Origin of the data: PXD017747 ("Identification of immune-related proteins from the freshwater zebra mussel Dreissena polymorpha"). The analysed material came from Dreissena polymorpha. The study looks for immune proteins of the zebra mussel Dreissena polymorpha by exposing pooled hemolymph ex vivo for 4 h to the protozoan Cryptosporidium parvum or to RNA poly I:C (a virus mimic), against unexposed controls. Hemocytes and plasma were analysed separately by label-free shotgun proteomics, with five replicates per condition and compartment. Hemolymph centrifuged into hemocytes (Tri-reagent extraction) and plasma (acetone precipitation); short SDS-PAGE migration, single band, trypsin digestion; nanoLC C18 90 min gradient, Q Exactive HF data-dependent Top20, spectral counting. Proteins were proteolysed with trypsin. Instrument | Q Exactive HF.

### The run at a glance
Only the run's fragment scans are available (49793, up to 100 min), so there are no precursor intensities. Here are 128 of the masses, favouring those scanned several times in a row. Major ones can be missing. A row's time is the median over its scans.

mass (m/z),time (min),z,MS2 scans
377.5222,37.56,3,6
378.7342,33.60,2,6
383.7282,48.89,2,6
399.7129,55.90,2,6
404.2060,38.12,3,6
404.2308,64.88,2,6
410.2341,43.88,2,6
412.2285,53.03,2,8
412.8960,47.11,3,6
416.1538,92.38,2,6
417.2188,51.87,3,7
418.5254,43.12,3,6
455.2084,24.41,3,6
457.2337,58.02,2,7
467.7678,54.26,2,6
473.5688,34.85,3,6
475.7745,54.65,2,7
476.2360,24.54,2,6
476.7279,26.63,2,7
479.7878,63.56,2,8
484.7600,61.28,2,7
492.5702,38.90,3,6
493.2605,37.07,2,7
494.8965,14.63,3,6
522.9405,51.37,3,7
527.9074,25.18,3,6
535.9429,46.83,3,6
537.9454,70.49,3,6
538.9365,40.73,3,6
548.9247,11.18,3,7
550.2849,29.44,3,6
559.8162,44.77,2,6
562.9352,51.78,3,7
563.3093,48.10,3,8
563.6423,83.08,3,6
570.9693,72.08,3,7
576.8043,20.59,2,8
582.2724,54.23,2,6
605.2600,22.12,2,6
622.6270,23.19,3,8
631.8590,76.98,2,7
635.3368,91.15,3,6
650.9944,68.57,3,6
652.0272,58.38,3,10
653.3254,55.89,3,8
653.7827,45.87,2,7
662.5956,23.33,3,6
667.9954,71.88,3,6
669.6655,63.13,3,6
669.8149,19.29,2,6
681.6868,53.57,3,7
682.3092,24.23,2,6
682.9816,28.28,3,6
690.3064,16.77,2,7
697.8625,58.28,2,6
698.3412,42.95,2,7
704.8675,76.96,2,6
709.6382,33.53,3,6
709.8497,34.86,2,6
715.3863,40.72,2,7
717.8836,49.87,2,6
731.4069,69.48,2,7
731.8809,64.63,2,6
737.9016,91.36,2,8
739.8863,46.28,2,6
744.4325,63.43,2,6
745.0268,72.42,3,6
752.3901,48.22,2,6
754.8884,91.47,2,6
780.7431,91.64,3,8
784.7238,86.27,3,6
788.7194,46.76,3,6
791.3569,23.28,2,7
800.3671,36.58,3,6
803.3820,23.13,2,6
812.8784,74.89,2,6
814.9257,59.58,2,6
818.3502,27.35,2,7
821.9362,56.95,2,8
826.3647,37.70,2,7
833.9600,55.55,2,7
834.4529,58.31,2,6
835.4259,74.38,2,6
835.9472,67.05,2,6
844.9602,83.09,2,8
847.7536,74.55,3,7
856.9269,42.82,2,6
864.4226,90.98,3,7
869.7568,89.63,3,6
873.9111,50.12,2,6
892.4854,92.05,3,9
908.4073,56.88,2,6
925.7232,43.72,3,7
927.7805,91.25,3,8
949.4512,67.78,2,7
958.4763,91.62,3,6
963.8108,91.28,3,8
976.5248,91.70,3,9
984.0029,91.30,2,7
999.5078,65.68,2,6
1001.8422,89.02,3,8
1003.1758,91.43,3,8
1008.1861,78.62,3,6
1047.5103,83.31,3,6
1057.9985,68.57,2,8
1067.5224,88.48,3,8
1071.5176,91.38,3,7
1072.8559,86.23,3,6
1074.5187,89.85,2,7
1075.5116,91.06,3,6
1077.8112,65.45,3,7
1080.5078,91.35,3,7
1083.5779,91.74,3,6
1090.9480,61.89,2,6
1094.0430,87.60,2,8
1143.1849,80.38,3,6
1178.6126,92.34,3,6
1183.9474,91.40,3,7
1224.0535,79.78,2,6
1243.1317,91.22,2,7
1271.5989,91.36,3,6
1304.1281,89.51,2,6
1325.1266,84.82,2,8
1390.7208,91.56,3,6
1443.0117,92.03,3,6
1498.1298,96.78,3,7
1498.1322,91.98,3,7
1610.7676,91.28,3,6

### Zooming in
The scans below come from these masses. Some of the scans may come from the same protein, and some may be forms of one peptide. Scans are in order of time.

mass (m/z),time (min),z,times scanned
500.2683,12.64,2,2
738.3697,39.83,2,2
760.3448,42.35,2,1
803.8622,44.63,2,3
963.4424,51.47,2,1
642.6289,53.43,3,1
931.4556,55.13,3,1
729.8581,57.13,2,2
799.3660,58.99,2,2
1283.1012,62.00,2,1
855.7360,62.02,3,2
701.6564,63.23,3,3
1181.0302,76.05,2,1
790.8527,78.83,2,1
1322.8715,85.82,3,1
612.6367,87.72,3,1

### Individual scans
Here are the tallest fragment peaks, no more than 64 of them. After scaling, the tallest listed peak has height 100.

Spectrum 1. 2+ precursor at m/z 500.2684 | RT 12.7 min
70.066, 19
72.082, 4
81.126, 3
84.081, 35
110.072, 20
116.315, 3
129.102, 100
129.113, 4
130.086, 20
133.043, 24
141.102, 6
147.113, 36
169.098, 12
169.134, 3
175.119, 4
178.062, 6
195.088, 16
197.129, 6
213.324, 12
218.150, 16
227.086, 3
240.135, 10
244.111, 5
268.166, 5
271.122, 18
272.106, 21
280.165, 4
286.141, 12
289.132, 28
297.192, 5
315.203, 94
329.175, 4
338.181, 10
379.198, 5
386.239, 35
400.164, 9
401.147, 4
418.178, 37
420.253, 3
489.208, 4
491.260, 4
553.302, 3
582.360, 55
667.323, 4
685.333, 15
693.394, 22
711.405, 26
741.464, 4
Match: C(+57.02)KEPVAPAK - 99%
Peak labels: 147.113 y(1); 218.150 y(2); 315.203 y(3); 386.239 y(4); 582.360 y(6); 711.405 y(7); 420.253 y(8)²⁺; 289.132 b(2); 418.178 b(3); 685.333 b(6); 129.102 y(1)-H2O; 130.086 y(1)-NH3; 297.192 y(3)-H2O; 693.394 y(7)-H2O; 271.122 b(2)-H2O; 272.106 b(2)-NH3; 400.164 b(3)-H2O; 401.147 b(3)-NH3; 667.323 b(6)-H2O; 133.043 a(1); 491.260 prec-H2O²⁺; 141.102 internal-AP-CO; 169.098 internal-AP; 169.134 internal-PV-CO; 197.129 internal-PV; 240.135 internal-APA; 268.166 internal-PVA; 70.066 Imm-P; 72.082 Imm-V; 84.081 Imm-K-NH3

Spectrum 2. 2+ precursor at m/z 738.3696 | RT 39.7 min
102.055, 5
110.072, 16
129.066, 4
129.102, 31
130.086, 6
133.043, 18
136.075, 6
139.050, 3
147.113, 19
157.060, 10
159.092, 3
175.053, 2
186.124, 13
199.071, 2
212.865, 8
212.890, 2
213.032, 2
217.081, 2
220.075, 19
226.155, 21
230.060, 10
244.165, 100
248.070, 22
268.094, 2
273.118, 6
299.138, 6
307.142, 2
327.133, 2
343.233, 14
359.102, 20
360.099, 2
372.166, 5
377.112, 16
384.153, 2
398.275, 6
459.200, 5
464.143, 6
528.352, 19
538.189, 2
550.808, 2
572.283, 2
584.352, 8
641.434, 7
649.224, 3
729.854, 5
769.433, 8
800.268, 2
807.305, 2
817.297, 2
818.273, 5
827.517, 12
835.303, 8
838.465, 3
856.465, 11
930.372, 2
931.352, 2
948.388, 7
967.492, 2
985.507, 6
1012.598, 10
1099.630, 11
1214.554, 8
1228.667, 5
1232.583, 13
Match: C(+57.02)SESGQWIGKVPK - 99%
Peak labels: 147.113 y(1); 244.165 y(2); 343.233 y(3); 528.352 y(5); 641.434 y(6); 827.517 y(7); 1012.598 y(9); 1099.630 y(10); 1228.667 y(11); 248.070 b(2); 377.112 b(3); 464.143 b(4); 649.224 b(6); 835.303 b(7); 948.388 b(8); 1232.583 b(11); 129.102 y(1)-H2O; 130.086 y(1)-NH3; 226.155 y(2)-H2O; 230.060 b(2)-H2O; 359.102 b(3)-H2O; 817.297 b(7)-H2O; 818.273 b(7)-NH3; 930.372 b(8)-H2O; 931.352 b(8)-NH3; 1214.554 b(11)-H2O; 133.043 a(1); 220.075 a(2); 807.305 a(7); 729.854 prec-NH3²⁺; 186.124 internal-GK; 199.071 internal-SE-H2O; 217.081 internal-SE; 273.118 internal-SGQ; 372.166 internal-GQW; 398.275 internal-IGKV; 459.200 internal-SGQW; 102.055 Imm-E; 159.092 Imm-W

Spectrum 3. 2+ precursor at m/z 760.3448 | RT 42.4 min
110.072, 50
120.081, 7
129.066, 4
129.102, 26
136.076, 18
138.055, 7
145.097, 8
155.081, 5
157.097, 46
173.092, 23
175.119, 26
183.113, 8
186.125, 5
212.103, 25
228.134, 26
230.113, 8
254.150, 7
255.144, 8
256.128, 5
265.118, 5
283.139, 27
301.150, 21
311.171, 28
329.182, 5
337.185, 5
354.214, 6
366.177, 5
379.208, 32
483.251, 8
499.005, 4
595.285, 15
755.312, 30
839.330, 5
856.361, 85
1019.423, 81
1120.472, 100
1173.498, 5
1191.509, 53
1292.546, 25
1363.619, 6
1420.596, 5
Match: VGATATYTC(+57.02)SEGFR - 99%
Peak labels: 175.119 y(1); 379.208 y(3); 595.285 y(5); 755.312 y(6); 856.361 y(7); 1019.423 y(8); 1120.472 y(9); 1191.509 y(10); 1292.546 y(11); 157.097 b(2); 228.134 b(3); 329.182 b(4); 839.330 y(7)-NH3; 1173.498 y(10)-H2O; 311.171 b(4)-H2O; 483.251 b(6)-H2O; 129.102 a(2); 129.066 internal-GA; 145.097 internal-AT-CO; 155.081 internal-AT-H2O; 173.092 internal-AT; 212.103 internal-GAT-H2O; 230.113 internal-GAT; 265.118 internal-TY; 301.150 internal-GATA; 120.081 Imm-F; 136.076 Imm-Y

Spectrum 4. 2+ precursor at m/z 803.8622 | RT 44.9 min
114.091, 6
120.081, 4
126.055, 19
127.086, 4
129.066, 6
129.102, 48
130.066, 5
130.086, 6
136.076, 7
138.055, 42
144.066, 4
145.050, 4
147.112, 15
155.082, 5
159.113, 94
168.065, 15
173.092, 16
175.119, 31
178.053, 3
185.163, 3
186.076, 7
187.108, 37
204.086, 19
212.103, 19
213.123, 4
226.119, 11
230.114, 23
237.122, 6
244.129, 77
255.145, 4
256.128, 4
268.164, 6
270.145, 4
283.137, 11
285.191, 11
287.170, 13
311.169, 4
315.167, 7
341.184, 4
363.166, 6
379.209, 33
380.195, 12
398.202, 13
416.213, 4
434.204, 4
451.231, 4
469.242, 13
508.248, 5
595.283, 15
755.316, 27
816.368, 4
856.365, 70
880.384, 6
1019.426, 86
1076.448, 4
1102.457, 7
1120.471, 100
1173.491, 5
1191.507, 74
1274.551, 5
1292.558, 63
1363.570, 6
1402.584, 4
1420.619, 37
Compared with scan 3, this peptide measures about 87.03 Da heavier. The peaks in common include that scan's y(3), y(5), y(6), y(7), y(8), y(9), y(10) and y(11). Moved by the same mass: that scan's b(2) to 244.129 (b(3) here), b(3) to 315.167 (b(4) here), b(4) to 416.213 (b(5) here).
Match: SVGATATYTC(+57.02)SEGFR - 99%
Peak labels: 175.119 y(1); 379.209 y(3); 508.248 y(4); 595.283 y(5); 755.316 y(6); 856.365 y(7); 1019.426 y(8); 1120.471 y(9); 1191.507 y(10); 1292.558 y(11); 1420.619 y(13); 187.108 b(2); 244.129 b(3); 315.167 b(4); 416.213 b(5); 1102.457 y(9)-H2O; 1173.491 y(10)-H2O; 1274.551 y(11)-H2O; 226.119 b(3)-H2O; 398.202 b(5)-H2O; 469.242 b(6)-H2O; 159.113 a(2); 287.170 a(4); 129.066 internal-GA; 155.082 internal-AT-H2O; 173.092 internal-AT; 212.103 internal-GAT-H2O; 230.114 internal-GAT; 120.081 Imm-F; 136.076 Imm-Y

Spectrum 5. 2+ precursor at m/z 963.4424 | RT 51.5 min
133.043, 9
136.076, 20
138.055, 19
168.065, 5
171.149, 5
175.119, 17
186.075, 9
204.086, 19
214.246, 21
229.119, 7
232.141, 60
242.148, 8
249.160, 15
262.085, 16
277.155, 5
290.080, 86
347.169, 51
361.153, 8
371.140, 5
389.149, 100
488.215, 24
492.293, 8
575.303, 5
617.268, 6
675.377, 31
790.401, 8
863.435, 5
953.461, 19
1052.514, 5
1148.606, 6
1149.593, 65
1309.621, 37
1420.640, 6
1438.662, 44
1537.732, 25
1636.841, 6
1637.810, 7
Match: C(+57.02)EVVEC(+57.02)PVYDSLKN(+0.98)GR - 99%
Peak labels: 175.119 y(1); 232.141 y(2); 347.169 y(3); 675.377 y(6); 790.401 y(7); 953.461 y(8); 1149.593 y(10); 575.303 y(10)²⁺; 1309.621 y(11); 1438.662 y(12); 1537.732 y(13); 290.080 b(2); 389.149 b(3); 488.215 b(4); 1420.640 y(12)-H2O; 371.140 b(3)-H2O; 133.043 a(1); 262.085 a(2); 361.153 a(3); 229.119 internal-EV; 136.076 Imm-Y

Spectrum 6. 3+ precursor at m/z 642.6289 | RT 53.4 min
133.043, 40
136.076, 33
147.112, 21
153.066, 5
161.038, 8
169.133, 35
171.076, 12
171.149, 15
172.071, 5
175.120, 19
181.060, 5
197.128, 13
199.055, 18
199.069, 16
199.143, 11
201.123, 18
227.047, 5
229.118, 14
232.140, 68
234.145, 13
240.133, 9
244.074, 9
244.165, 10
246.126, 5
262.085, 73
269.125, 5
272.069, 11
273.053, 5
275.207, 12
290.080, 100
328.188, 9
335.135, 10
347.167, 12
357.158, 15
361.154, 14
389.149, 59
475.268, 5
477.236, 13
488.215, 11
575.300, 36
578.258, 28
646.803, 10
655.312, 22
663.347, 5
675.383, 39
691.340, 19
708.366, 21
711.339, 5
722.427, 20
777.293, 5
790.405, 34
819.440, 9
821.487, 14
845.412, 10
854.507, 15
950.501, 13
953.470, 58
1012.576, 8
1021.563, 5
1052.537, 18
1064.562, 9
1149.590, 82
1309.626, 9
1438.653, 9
The same neutral mass as scan 5, at another charge, but 2 min later. The peaks in common include that scan's y(3), y(6), y(7), y(8), y(10), y(10)²⁺, y(11) and y(12).
Match: C(+57.02)EVVEC(+57.02)PVYDSLKN(+0.98)GR - 99%
Peak labels: 175.120 y(1); 232.140 y(2); 347.167 y(3); 475.268 y(4); 675.383 y(6); 790.405 y(7); 953.470 y(8); 477.236 y(8)²⁺; 1052.537 y(9); 1149.590 y(10); 575.300 y(10)²⁺; 1309.626 y(11); 655.312 y(11)²⁺; 1438.653 y(12); 290.080 b(2); 389.149 b(3); 488.215 b(4); 777.293 b(6); 646.803 y(11)-NH3²⁺; 272.069 b(2)-H2O; 133.043 a(1); 262.085 a(2); 361.154 a(3); 169.133 internal-PV-CO; 171.149 internal-VV-CO; 197.128 internal-PV; 199.143 internal-VV; 201.123 internal-SL; 229.118 internal-EV; 328.188 internal-EVV; 357.158 internal-C(+57.02)PV; 136.076 Imm-Y

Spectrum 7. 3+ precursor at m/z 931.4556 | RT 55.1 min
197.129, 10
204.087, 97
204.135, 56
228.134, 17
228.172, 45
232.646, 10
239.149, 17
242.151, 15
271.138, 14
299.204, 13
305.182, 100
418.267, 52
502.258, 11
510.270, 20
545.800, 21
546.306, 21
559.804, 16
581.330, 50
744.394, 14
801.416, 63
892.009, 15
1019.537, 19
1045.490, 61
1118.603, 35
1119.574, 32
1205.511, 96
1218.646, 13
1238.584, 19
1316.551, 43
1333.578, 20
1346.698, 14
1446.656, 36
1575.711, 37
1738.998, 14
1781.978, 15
Match: VKASGNKYGNVVELQC(+57.02)DEGYYLTGK - 99%
Peak labels: 204.135 y(2); 305.182 y(3); 418.267 y(4); 581.330 y(5); 744.394 y(6); 801.416 y(7); 1045.490 y(9); 1205.511 y(10); 1333.578 y(11); 1446.656 y(12); 1575.711 y(13); 228.172 b(2); 299.204 b(3); 1019.537 b(10); 510.270 b(10)²⁺; 1118.603 b(11); 559.804 b(11)²⁺; 1346.698 b(13); 1316.551 y(11)-NH3; 1238.584 y(22)-H2O²⁺; 242.151 internal-LQ; 271.138 internal-GNV

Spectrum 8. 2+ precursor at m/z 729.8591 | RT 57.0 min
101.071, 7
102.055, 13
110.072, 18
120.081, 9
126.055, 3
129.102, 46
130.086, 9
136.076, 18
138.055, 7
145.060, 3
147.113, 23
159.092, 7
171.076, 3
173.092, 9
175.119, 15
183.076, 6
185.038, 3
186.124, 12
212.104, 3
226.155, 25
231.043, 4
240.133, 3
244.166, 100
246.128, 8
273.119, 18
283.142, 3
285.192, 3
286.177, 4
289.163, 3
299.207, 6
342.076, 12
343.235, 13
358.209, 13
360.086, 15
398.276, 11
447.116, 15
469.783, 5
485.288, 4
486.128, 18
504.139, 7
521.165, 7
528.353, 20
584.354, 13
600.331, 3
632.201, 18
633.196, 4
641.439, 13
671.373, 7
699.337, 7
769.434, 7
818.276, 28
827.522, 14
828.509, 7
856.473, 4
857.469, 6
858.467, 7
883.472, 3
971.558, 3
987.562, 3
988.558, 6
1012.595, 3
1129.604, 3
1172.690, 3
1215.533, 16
Compared with scan 2, the neutral mass is about 17.02 Da lighter. The peaks in common include scan 2's y(1), y(2), y(3), y(5), y(6), y(7) and y(9). Moved by the same mass: scan 2's b(2) to 231.043, b(3) to 360.086, b(4) to 447.116, b(6) to 632.201, b(7) to 818.276.
Match: C(+39.99)SESGQWIGKVPK - 75%
Peak labels: 147.113 y(1); 244.166 y(2); 343.235 y(3); 528.353 y(5); 641.439 y(6); 827.522 y(7); 1012.595 y(9); 231.043 b(2); 360.086 b(3); 447.116 b(4); 504.139 b(5); 632.201 b(6); 818.276 b(7); 1215.533 b(11); 129.102 y(1)-H2O; 130.086 y(1)-NH3; 226.155 y(2)-H2O; 469.783 y(8)-NH3²⁺; 342.076 b(3)-H2O; 486.128 b(5)-H2O; 145.060 internal-SG; 186.124 internal-GK; 273.119 internal-SGQ; 285.192 internal-GKV; 299.207 internal-IGK; 398.276 internal-IGKV; 485.288 internal-WIGK; 101.071 Imm-Q; 102.055 Imm-E; 159.092 Imm-W

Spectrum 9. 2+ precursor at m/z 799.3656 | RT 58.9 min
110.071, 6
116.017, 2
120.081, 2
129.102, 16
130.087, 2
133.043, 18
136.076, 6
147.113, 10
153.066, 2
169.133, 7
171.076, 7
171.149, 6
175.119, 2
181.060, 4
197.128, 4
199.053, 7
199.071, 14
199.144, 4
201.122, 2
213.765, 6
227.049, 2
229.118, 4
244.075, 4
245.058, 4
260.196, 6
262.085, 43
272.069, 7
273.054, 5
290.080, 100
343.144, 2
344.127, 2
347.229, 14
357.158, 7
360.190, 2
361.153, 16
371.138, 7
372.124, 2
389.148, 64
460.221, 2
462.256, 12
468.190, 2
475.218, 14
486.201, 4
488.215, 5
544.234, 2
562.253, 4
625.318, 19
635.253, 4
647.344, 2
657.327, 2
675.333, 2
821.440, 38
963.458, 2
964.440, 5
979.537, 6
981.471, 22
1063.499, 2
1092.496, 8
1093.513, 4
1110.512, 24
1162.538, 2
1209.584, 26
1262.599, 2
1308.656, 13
Against scan 6, the neutral mass is about 328.15 Da lighter. The peaks in common include scan 6's b(2), b(3) and b(4). Moved by the same mass: scan 6's y(6) to 347.229 (y(3) here), y(7) to 462.256 (y(4) here), y(8) to 625.318 (y(5) here), y(10) to 821.440 (y(7) here), y(11) to 981.471 (y(8) here).
Match: C(+57.02)EVVEC(+57.02)PVYDSLK - 99%
Peak labels: 147.113 y(1); 260.196 y(2); 347.229 y(3); 462.256 y(4); 625.318 y(5); 821.440 y(7); 981.471 y(8); 1110.512 y(9); 1209.584 y(10); 1308.656 y(11); 290.080 b(2); 389.148 b(3); 488.215 b(4); 129.102 y(1)-H2O; 130.087 y(1)-NH3; 963.458 y(8)-H2O; 964.440 y(8)-NH3; 1092.496 y(9)-H2O; 272.069 b(2)-H2O; 371.138 b(3)-H2O; 133.043 a(1); 262.085 a(2); 361.153 a(3); 460.221 a(4); 169.133 internal-PV-CO; 171.149 internal-VV-CO; 197.128 internal-PV; 199.144 internal-VV; 201.122 internal-SL; 229.118 internal-EV; 357.158 internal-C(+57.02)PV; 360.190 internal-PVY; 475.218 internal-PVYD; 486.201 internal-VEC(+57.02)P; 562.253 internal-PVYDS; 675.333 internal-PVYDSL; 136.076 Imm-Y

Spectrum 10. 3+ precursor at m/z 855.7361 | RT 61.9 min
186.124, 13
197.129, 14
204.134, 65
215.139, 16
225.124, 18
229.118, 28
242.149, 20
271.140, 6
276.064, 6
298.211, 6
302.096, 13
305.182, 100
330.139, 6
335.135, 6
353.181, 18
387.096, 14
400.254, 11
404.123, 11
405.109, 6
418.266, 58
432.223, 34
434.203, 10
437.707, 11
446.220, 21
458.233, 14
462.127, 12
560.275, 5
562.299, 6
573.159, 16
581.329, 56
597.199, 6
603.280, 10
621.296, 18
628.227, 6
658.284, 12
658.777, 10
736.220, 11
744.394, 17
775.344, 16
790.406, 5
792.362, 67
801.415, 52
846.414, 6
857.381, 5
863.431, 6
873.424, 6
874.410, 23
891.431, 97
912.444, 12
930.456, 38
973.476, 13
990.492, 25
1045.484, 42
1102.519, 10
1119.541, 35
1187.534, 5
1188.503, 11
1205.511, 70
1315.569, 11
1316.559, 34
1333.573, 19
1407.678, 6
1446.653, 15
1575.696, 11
Relative to scan 7, the neutral mass is about 227.16 Da lighter. Shared peaks include scan 7's y(5), y(6), y(7), y(9), y(10), y(11), y(12) and y(13). Moved by the same mass, divided by the ion's charge: scan 7's b(10) to 792.362 (b(8) here), b(11) to 891.431 (b(9) here), b(11)²⁺ to 446.220 (b(9)²⁺ here), b(13) to 1119.541 (b(11) here).
Match: ASGNKYGNVVELQC(+57.02)DEGYYLTGK - 99%
Peak labels: 204.134 y(2); 305.182 y(3); 418.266 y(4); 581.329 y(5); 744.394 y(6); 801.415 y(7); 930.456 y(8); 1045.484 y(9); 1205.511 y(10); 1333.573 y(11); 1446.653 y(12); 1575.696 y(13); 330.139 b(4); 458.233 b(5); 621.296 b(6); 792.362 b(8); 891.431 b(9); 446.220 b(9)²⁺; 990.492 b(10); 1119.541 b(11); 560.275 b(11)²⁺; 186.124 y(2)-H2O; 400.254 y(4)-H2O; 912.444 y(8)-H2O; 1315.569 y(11)-H2O; 658.284 y(11)-H2O²⁺; 658.777 y(11)-NH3²⁺; 873.424 b(9)-H2O; 874.410 b(9)-NH3; 437.707 b(9)-NH3²⁺; 973.476 b(10)-NH3; 1102.519 b(11)-NH3; 863.431 a(9); 197.129 internal-LT-H2O; 215.139 internal-LT; 229.118 internal-VE; 242.149 internal-LQ; 271.140 internal-GNV; 276.064 internal-C(+57.02)D; 302.096 internal-DEG; 335.135 internal-YGN; 387.096 internal-C(+57.02)DE-H2O; 404.123 internal-QC(+57.02)D; 405.109 internal-C(+57.02)DE; 434.203 internal-YGNV; 462.127 internal-C(+57.02)DEG

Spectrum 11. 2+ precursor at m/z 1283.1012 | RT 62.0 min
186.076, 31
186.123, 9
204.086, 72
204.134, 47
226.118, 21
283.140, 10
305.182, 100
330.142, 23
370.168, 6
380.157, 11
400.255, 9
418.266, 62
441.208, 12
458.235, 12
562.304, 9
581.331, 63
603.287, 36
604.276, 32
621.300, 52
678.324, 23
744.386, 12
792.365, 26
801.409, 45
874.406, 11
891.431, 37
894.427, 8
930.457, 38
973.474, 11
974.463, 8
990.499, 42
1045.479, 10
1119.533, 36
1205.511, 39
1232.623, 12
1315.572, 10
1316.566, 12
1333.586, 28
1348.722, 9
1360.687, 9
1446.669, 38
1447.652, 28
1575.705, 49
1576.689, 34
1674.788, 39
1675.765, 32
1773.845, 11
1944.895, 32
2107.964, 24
Same neutral mass as scan 10, at another charge and at about the same time. Recurring here: that scan's y(6), y(7), y(8), y(9), y(10), y(11), y(12) and y(13).
Match: ASGNKYGNVVELQC(+57.02)DEGYYLTGK - 99%
Peak labels: 204.134 y(2); 305.182 y(3); 418.266 y(4); 581.331 y(5); 744.386 y(6); 801.409 y(7); 930.457 y(8); 1045.479 y(9); 1205.511 y(10); 1333.586 y(11); 1446.669 y(12); 1575.705 y(13); 1674.788 y(14); 1773.845 y(15); 1944.895 y(17); 2107.964 y(18); 330.142 b(4); 458.235 b(5); 621.300 b(6); 678.324 b(7); 792.365 b(8); 891.431 b(9); 990.499 b(10); 1119.533 b(11); 1232.623 b(12); 1360.687 b(13); 186.123 y(2)-H2O; 400.255 y(4)-H2O; 1315.572 y(11)-H2O; 1316.566 y(11)-NH3; 441.208 b(5)-NH3; 603.287 b(6)-H2O; 604.276 b(6)-NH3; 874.406 b(9)-NH3; 973.474 b(10)-NH3

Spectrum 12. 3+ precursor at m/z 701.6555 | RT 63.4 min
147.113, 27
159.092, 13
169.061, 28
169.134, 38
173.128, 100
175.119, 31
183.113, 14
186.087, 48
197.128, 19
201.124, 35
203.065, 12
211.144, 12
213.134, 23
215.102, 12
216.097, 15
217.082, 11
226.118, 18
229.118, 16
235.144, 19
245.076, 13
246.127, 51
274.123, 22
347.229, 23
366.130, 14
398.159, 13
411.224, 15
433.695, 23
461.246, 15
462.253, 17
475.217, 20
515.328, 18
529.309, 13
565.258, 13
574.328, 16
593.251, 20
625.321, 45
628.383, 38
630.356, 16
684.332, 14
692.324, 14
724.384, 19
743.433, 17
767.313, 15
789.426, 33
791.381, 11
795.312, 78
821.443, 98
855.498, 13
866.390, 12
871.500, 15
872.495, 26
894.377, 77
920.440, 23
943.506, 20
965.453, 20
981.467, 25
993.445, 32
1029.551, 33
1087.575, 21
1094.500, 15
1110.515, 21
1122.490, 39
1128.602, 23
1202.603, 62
Against scan 9, the neutral mass is about 505.23 Da heavier. The peaks in common include that scan's y(1), y(3), y(4), y(5), y(7), y(8) and y(9). Moved by the same mass: that scan's b(2) to 795.312 (b(6) here), b(3) to 894.377 (b(7) here), b(4) to 993.445 (b(8) here).
Match: SDFRC(+57.02)EVVEC(+57.02)PVYDSLK - 99%
Peak labels: 147.113 y(1); 347.229 y(3); 462.253 y(4); 625.321 y(5); 724.384 y(6); 821.443 y(7); 411.224 y(7)²⁺; 981.467 y(8); 1110.515 y(9); 203.065 b(2); 795.312 b(6); 398.159 b(6)²⁺; 894.377 b(7); 993.445 b(8); 1122.490 b(9); 767.313 a(6); 965.453 a(8); 1094.500 a(9); 366.130 internal-YDS; 475.217 internal-PVYD; 593.251 internal-FRC(+57.02)E

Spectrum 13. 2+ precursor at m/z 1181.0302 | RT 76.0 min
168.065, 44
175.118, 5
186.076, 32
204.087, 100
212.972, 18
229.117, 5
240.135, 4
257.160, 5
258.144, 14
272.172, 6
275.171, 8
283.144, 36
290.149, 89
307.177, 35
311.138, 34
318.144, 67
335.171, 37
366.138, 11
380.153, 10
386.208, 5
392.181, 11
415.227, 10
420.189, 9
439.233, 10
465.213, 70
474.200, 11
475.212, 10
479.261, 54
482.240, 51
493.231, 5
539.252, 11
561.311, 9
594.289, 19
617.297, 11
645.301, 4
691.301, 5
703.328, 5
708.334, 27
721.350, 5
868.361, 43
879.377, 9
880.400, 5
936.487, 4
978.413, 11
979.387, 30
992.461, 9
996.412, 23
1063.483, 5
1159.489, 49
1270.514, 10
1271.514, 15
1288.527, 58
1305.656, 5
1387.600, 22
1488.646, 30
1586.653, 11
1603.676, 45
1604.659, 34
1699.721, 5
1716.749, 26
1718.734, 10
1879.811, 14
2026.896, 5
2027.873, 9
Match: K(+43.01)YFYLDTVEYQC(+57.02)NDGFQK - 85%
Peak labels: 275.171 y(2); 479.261 y(4); 594.289 y(5); 708.334 y(6); 868.361 y(7); 996.412 y(8); 1159.489 y(9); 1288.527 y(10); 1387.600 y(11); 1488.646 y(12); 1603.676 y(13); 1716.749 y(14); 1879.811 y(15); 2026.896 y(16); 335.171 b(2); 482.240 b(3); 645.301 b(4); 257.160 y(2)-H2O; 258.144 y(2)-NH3; 691.301 y(6)-NH3; 978.413 y(8)-H2O; 979.387 y(8)-NH3; 1270.514 y(10)-H2O; 1271.514 y(10)-NH3; 1586.653 y(13)-NH3; 1699.721 y(14)-NH3; 318.144 b(2)-NH3; 465.213 b(3)-NH3; 307.177 a(2); 229.117 internal-LD; 283.144 internal-YF-CO; 311.138 internal-YF; 392.181 internal-YLD; 474.200 internal-YFY; 493.231 internal-YLDT; 539.252 internal-FYLD

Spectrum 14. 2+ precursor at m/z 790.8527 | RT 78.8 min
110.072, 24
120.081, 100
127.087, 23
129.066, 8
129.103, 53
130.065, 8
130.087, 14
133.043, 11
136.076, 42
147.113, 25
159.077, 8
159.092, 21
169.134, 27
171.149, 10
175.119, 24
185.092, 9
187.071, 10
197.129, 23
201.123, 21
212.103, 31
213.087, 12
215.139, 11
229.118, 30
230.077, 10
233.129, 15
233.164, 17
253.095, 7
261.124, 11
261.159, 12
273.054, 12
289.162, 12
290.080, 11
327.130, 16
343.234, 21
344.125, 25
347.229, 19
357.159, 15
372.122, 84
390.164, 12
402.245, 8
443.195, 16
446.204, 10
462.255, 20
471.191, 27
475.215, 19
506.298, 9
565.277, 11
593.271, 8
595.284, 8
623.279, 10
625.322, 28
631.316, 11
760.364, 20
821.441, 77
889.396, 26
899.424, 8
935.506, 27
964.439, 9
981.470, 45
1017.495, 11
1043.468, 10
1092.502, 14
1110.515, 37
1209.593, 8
Against scan 9, the neutral mass is about 17.03 Da lighter. Recurring here: scan 9's y(1), y(3), y(4), y(5), y(7), y(8), y(9) and y(10). Moved by the same mass: that scan's b(2) to 273.054, b(3) to 372.122, b(4) to 471.191.
Match: C(+39.99)EVVEC(+57.02)PVYDSLK - 75%
Peak labels: 147.113 y(1); 347.229 y(3); 462.255 y(4); 625.322 y(5); 821.441 y(7); 981.470 y(8); 1110.515 y(9); 1209.593 y(10); 273.054 b(2); 372.122 b(3); 471.191 b(4); 129.103 y(1)-H2O; 130.087 y(1)-NH3; 964.439 y(8)-NH3; 1092.502 y(9)-H2O; 344.125 a(3); 443.195 a(4); 357.159 internal-C(+57.02)PV; 475.215 internal-PVYD; 133.043 Imm-C(cam); 136.076 Imm-Y

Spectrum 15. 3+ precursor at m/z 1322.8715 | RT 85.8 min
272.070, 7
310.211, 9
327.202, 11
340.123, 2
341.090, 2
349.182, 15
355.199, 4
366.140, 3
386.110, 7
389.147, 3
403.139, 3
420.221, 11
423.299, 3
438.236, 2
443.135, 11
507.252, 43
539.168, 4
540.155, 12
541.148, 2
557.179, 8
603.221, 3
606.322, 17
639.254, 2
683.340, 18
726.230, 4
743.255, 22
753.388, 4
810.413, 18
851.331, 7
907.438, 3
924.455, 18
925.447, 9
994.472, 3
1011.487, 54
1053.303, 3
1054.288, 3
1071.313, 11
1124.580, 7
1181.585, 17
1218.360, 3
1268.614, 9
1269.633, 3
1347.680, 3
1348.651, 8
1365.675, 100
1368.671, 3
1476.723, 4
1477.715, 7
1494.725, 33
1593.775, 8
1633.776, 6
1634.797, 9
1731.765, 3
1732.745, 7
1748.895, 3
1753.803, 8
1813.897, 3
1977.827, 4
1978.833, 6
Match: C(+39.99)GANGNWDDDFQTFC(+57.02)AENQC(+57.02)VEPSGISNGFVSASSR - 70%
Peak labels: 349.182 y(3); 420.221 y(4); 507.252 y(5); 606.322 y(6); 753.388 y(7); 810.413 y(8); 924.455 y(9); 1011.487 y(10); 1124.580 y(11); 1181.585 y(12); 1268.614 y(13); 1365.675 y(14); 683.340 y(14)²⁺; 1494.725 y(15); 1593.775 y(16); 1753.803 y(17); 272.070 b(3); 386.110 b(4); 443.135 b(5); 557.179 b(6); 743.255 b(7); 907.438 y(9)-NH3; 994.472 y(10)-NH3; 1347.680 y(14)-H2O; 1348.651 y(14)-NH3; 1476.723 y(15)-H2O; 539.168 b(6)-H2O; 540.155 b(6)-NH3; 726.230 b(7)-NH3; 1071.313 b(10)-NH3; 1218.360 b(11)-NH3; 355.199 internal-PSGI; 389.147 internal-C(+57.02)VE; 403.139 internal-NQC(+57.02); 1477.715 y(15)-H2O M+1

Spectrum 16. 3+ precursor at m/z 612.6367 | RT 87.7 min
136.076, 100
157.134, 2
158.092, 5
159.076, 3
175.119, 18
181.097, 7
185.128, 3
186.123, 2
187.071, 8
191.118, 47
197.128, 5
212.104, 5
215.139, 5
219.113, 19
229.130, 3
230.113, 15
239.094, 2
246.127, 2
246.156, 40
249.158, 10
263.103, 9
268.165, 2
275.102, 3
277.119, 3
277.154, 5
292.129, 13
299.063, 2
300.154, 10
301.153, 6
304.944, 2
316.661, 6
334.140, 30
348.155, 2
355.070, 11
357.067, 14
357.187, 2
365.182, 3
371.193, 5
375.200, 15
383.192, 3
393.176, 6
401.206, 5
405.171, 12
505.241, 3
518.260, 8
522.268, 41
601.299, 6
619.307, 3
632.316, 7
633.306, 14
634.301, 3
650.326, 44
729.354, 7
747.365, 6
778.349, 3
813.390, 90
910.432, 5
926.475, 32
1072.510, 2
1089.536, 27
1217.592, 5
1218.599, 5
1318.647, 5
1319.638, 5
Match: AFDALTQYLYQFEAR - 99%
Peak labels: 175.119 y(1); 246.156 y(2); 375.200 y(3); 522.268 y(4); 650.326 y(5); 813.390 y(6); 926.475 y(7); 1089.536 y(8); 1217.592 y(9); 1318.647 y(10); 219.113 b(2); 334.140 b(3); 518.260 b(5); 619.307 b(6); 747.365 b(7); 910.432 b(8); 158.092 y(1)-NH3; 229.130 y(2)-NH3; 357.187 y(3)-H2O; 505.241 y(4)-NH3; 632.316 y(5)-H2O; 633.306 y(5)-NH3; 316.661 y(5)-H2O²⁺; 1072.510 y(8)-NH3; 601.299 b(6)-H2O; 729.354 b(7)-H2O; 191.118 a(2); 157.134 internal-AL-CO; 159.076 internal-DA-CO; 185.128 internal-AL; 187.071 internal-DA; 197.128 internal-LT-H2O; 212.104 internal-TQ-H2O; 215.139 internal-LT; 230.113 internal-TQ; 249.158 internal-YL-CO; 263.103 internal-FD; 277.119 internal-FE; 277.154 internal-YL; 292.129 internal-QY; 300.154 internal-DAL; 348.155 internal-FEA; 393.176 internal-TQY; 401.206 internal-DALT; 136.076 Imm-Y; 1218.599 y(9) M+1

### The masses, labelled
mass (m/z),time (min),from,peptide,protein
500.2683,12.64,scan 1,C(+57.02)KEPVAPAK,"Sushi, von Willebrand factor type A, EGF and pentraxin domain-containing protein 1 (A0A9D3Y9T2)"
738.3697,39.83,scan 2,C(+57.02)SESGQWIGKVPK,"Sushi, von Willebrand factor type A, EGF and pentraxin domain-containing protein 1 (A0A9D3Y9T2)"
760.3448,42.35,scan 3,VGATATYTC(+57.02)SEGFR,"Sushi, von Willebrand factor type A, EGF and pentraxin domain-containing protein 1 (A0A9D3Y9T2)"
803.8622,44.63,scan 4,SVGATATYTC(+57.02)SEGFR,"Sushi, von Willebrand factor type A, EGF and pentraxin domain-containing protein 1 (A0A9D3Y9T2)"
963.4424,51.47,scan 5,C(+57.02)EVVEC(+57.02)PVYDSLKN(+0.98)GR,"Sushi, von Willebrand factor type A, EGF and pentraxin domain-containing protein 1 (A0A9D3Y9T2)"
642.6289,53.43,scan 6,C(+57.02)EVVEC(+57.02)PVYDSLKN(+0.98)GR,"Sushi, von Willebrand factor type A, EGF and pentraxin domain-containing protein 1 (A0A9D3Y9T2)"
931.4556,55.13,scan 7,VKASGNKYGNVVELQC(+57.02)DEGYYLTGK,"Sushi, von Willebrand factor type A, EGF and pentraxin domain-containing protein 1 (A0A9D3Y9T2)"
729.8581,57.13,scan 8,C(+39.99)SESGQWIGKVPK (uncertain),"Sushi, von Willebrand factor type A, EGF and pentraxin domain-containing protein 1 (A0A9D3Y9T2), if the peptide is right"
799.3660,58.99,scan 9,C(+57.02)EVVEC(+57.02)PVYDSLK,"Sushi, von Willebrand factor type A, EGF and pentraxin domain-containing protein 1 (A0A9D3Y9T2)"
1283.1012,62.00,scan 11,ASGNKYGNVVELQC(+57.02)DEGYYLTGK,"Sushi, von Willebrand factor type A, EGF and pentraxin domain-containing protein 1 (A0A9D3Y9T2)"
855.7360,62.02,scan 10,ASGNKYGNVVELQC(+57.02)DEGYYLTGK,"Sushi, von Willebrand factor type A, EGF and pentraxin domain-containing protein 1 (A0A9D3Y9T2)"
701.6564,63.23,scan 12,SDFRC(+57.02)EVVEC(+57.02)PVYDSLK,"Sushi, von Willebrand factor type A, EGF and pentraxin domain-containing protein 1 (A0A9D3Y9T2)"
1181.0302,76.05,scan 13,K(+43.01)YFYLDTVEYQC(+57.02)NDGFQK,"Sushi, von Willebrand factor type A, EGF and pentraxin domain-containing protein 1 (A0A9D3Y9T2)"
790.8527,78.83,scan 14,C(+39.99)EVVEC(+57.02)PVYDSLK (uncertain),"Sushi, von Willebrand factor type A, EGF and pentraxin domain-containing protein 1 (A0A9D3Y9T2), if the peptide is right"
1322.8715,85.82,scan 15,C(+39.99)GANGNWDDDFQTFC(+57.02)AENQC(+57.02)VEPSGISNGFVSASSR (uncertain),"Sushi, von Willebrand factor type A, EGF and pentraxin domain-containing protein 1 (A0A9D3Y9T2), if the peptide is right"
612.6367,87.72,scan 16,AFDALTQYLYQFEAR,"Sushi, von Willebrand factor type A, EGF and pentraxin domain-containing protein 1 (A0A9D3Y9T2)"

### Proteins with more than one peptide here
- Scans 1, 2, 3, 4, 5, 6, 7, 9, 10, 11, 12, 13 and 16: 11 peptides of Sushi, von Willebrand factor type A, EGF and pentraxin domain-containing protein 1 (DPMN_082738, A0A9D3Y9T2). These scans cover residues 2743-2760, 2839-2883, 2924-2938, 2976-2990, 3008-3020 and 3026-3034 of its 3661 residues. Scans 8, 14 and 15 may belong here too.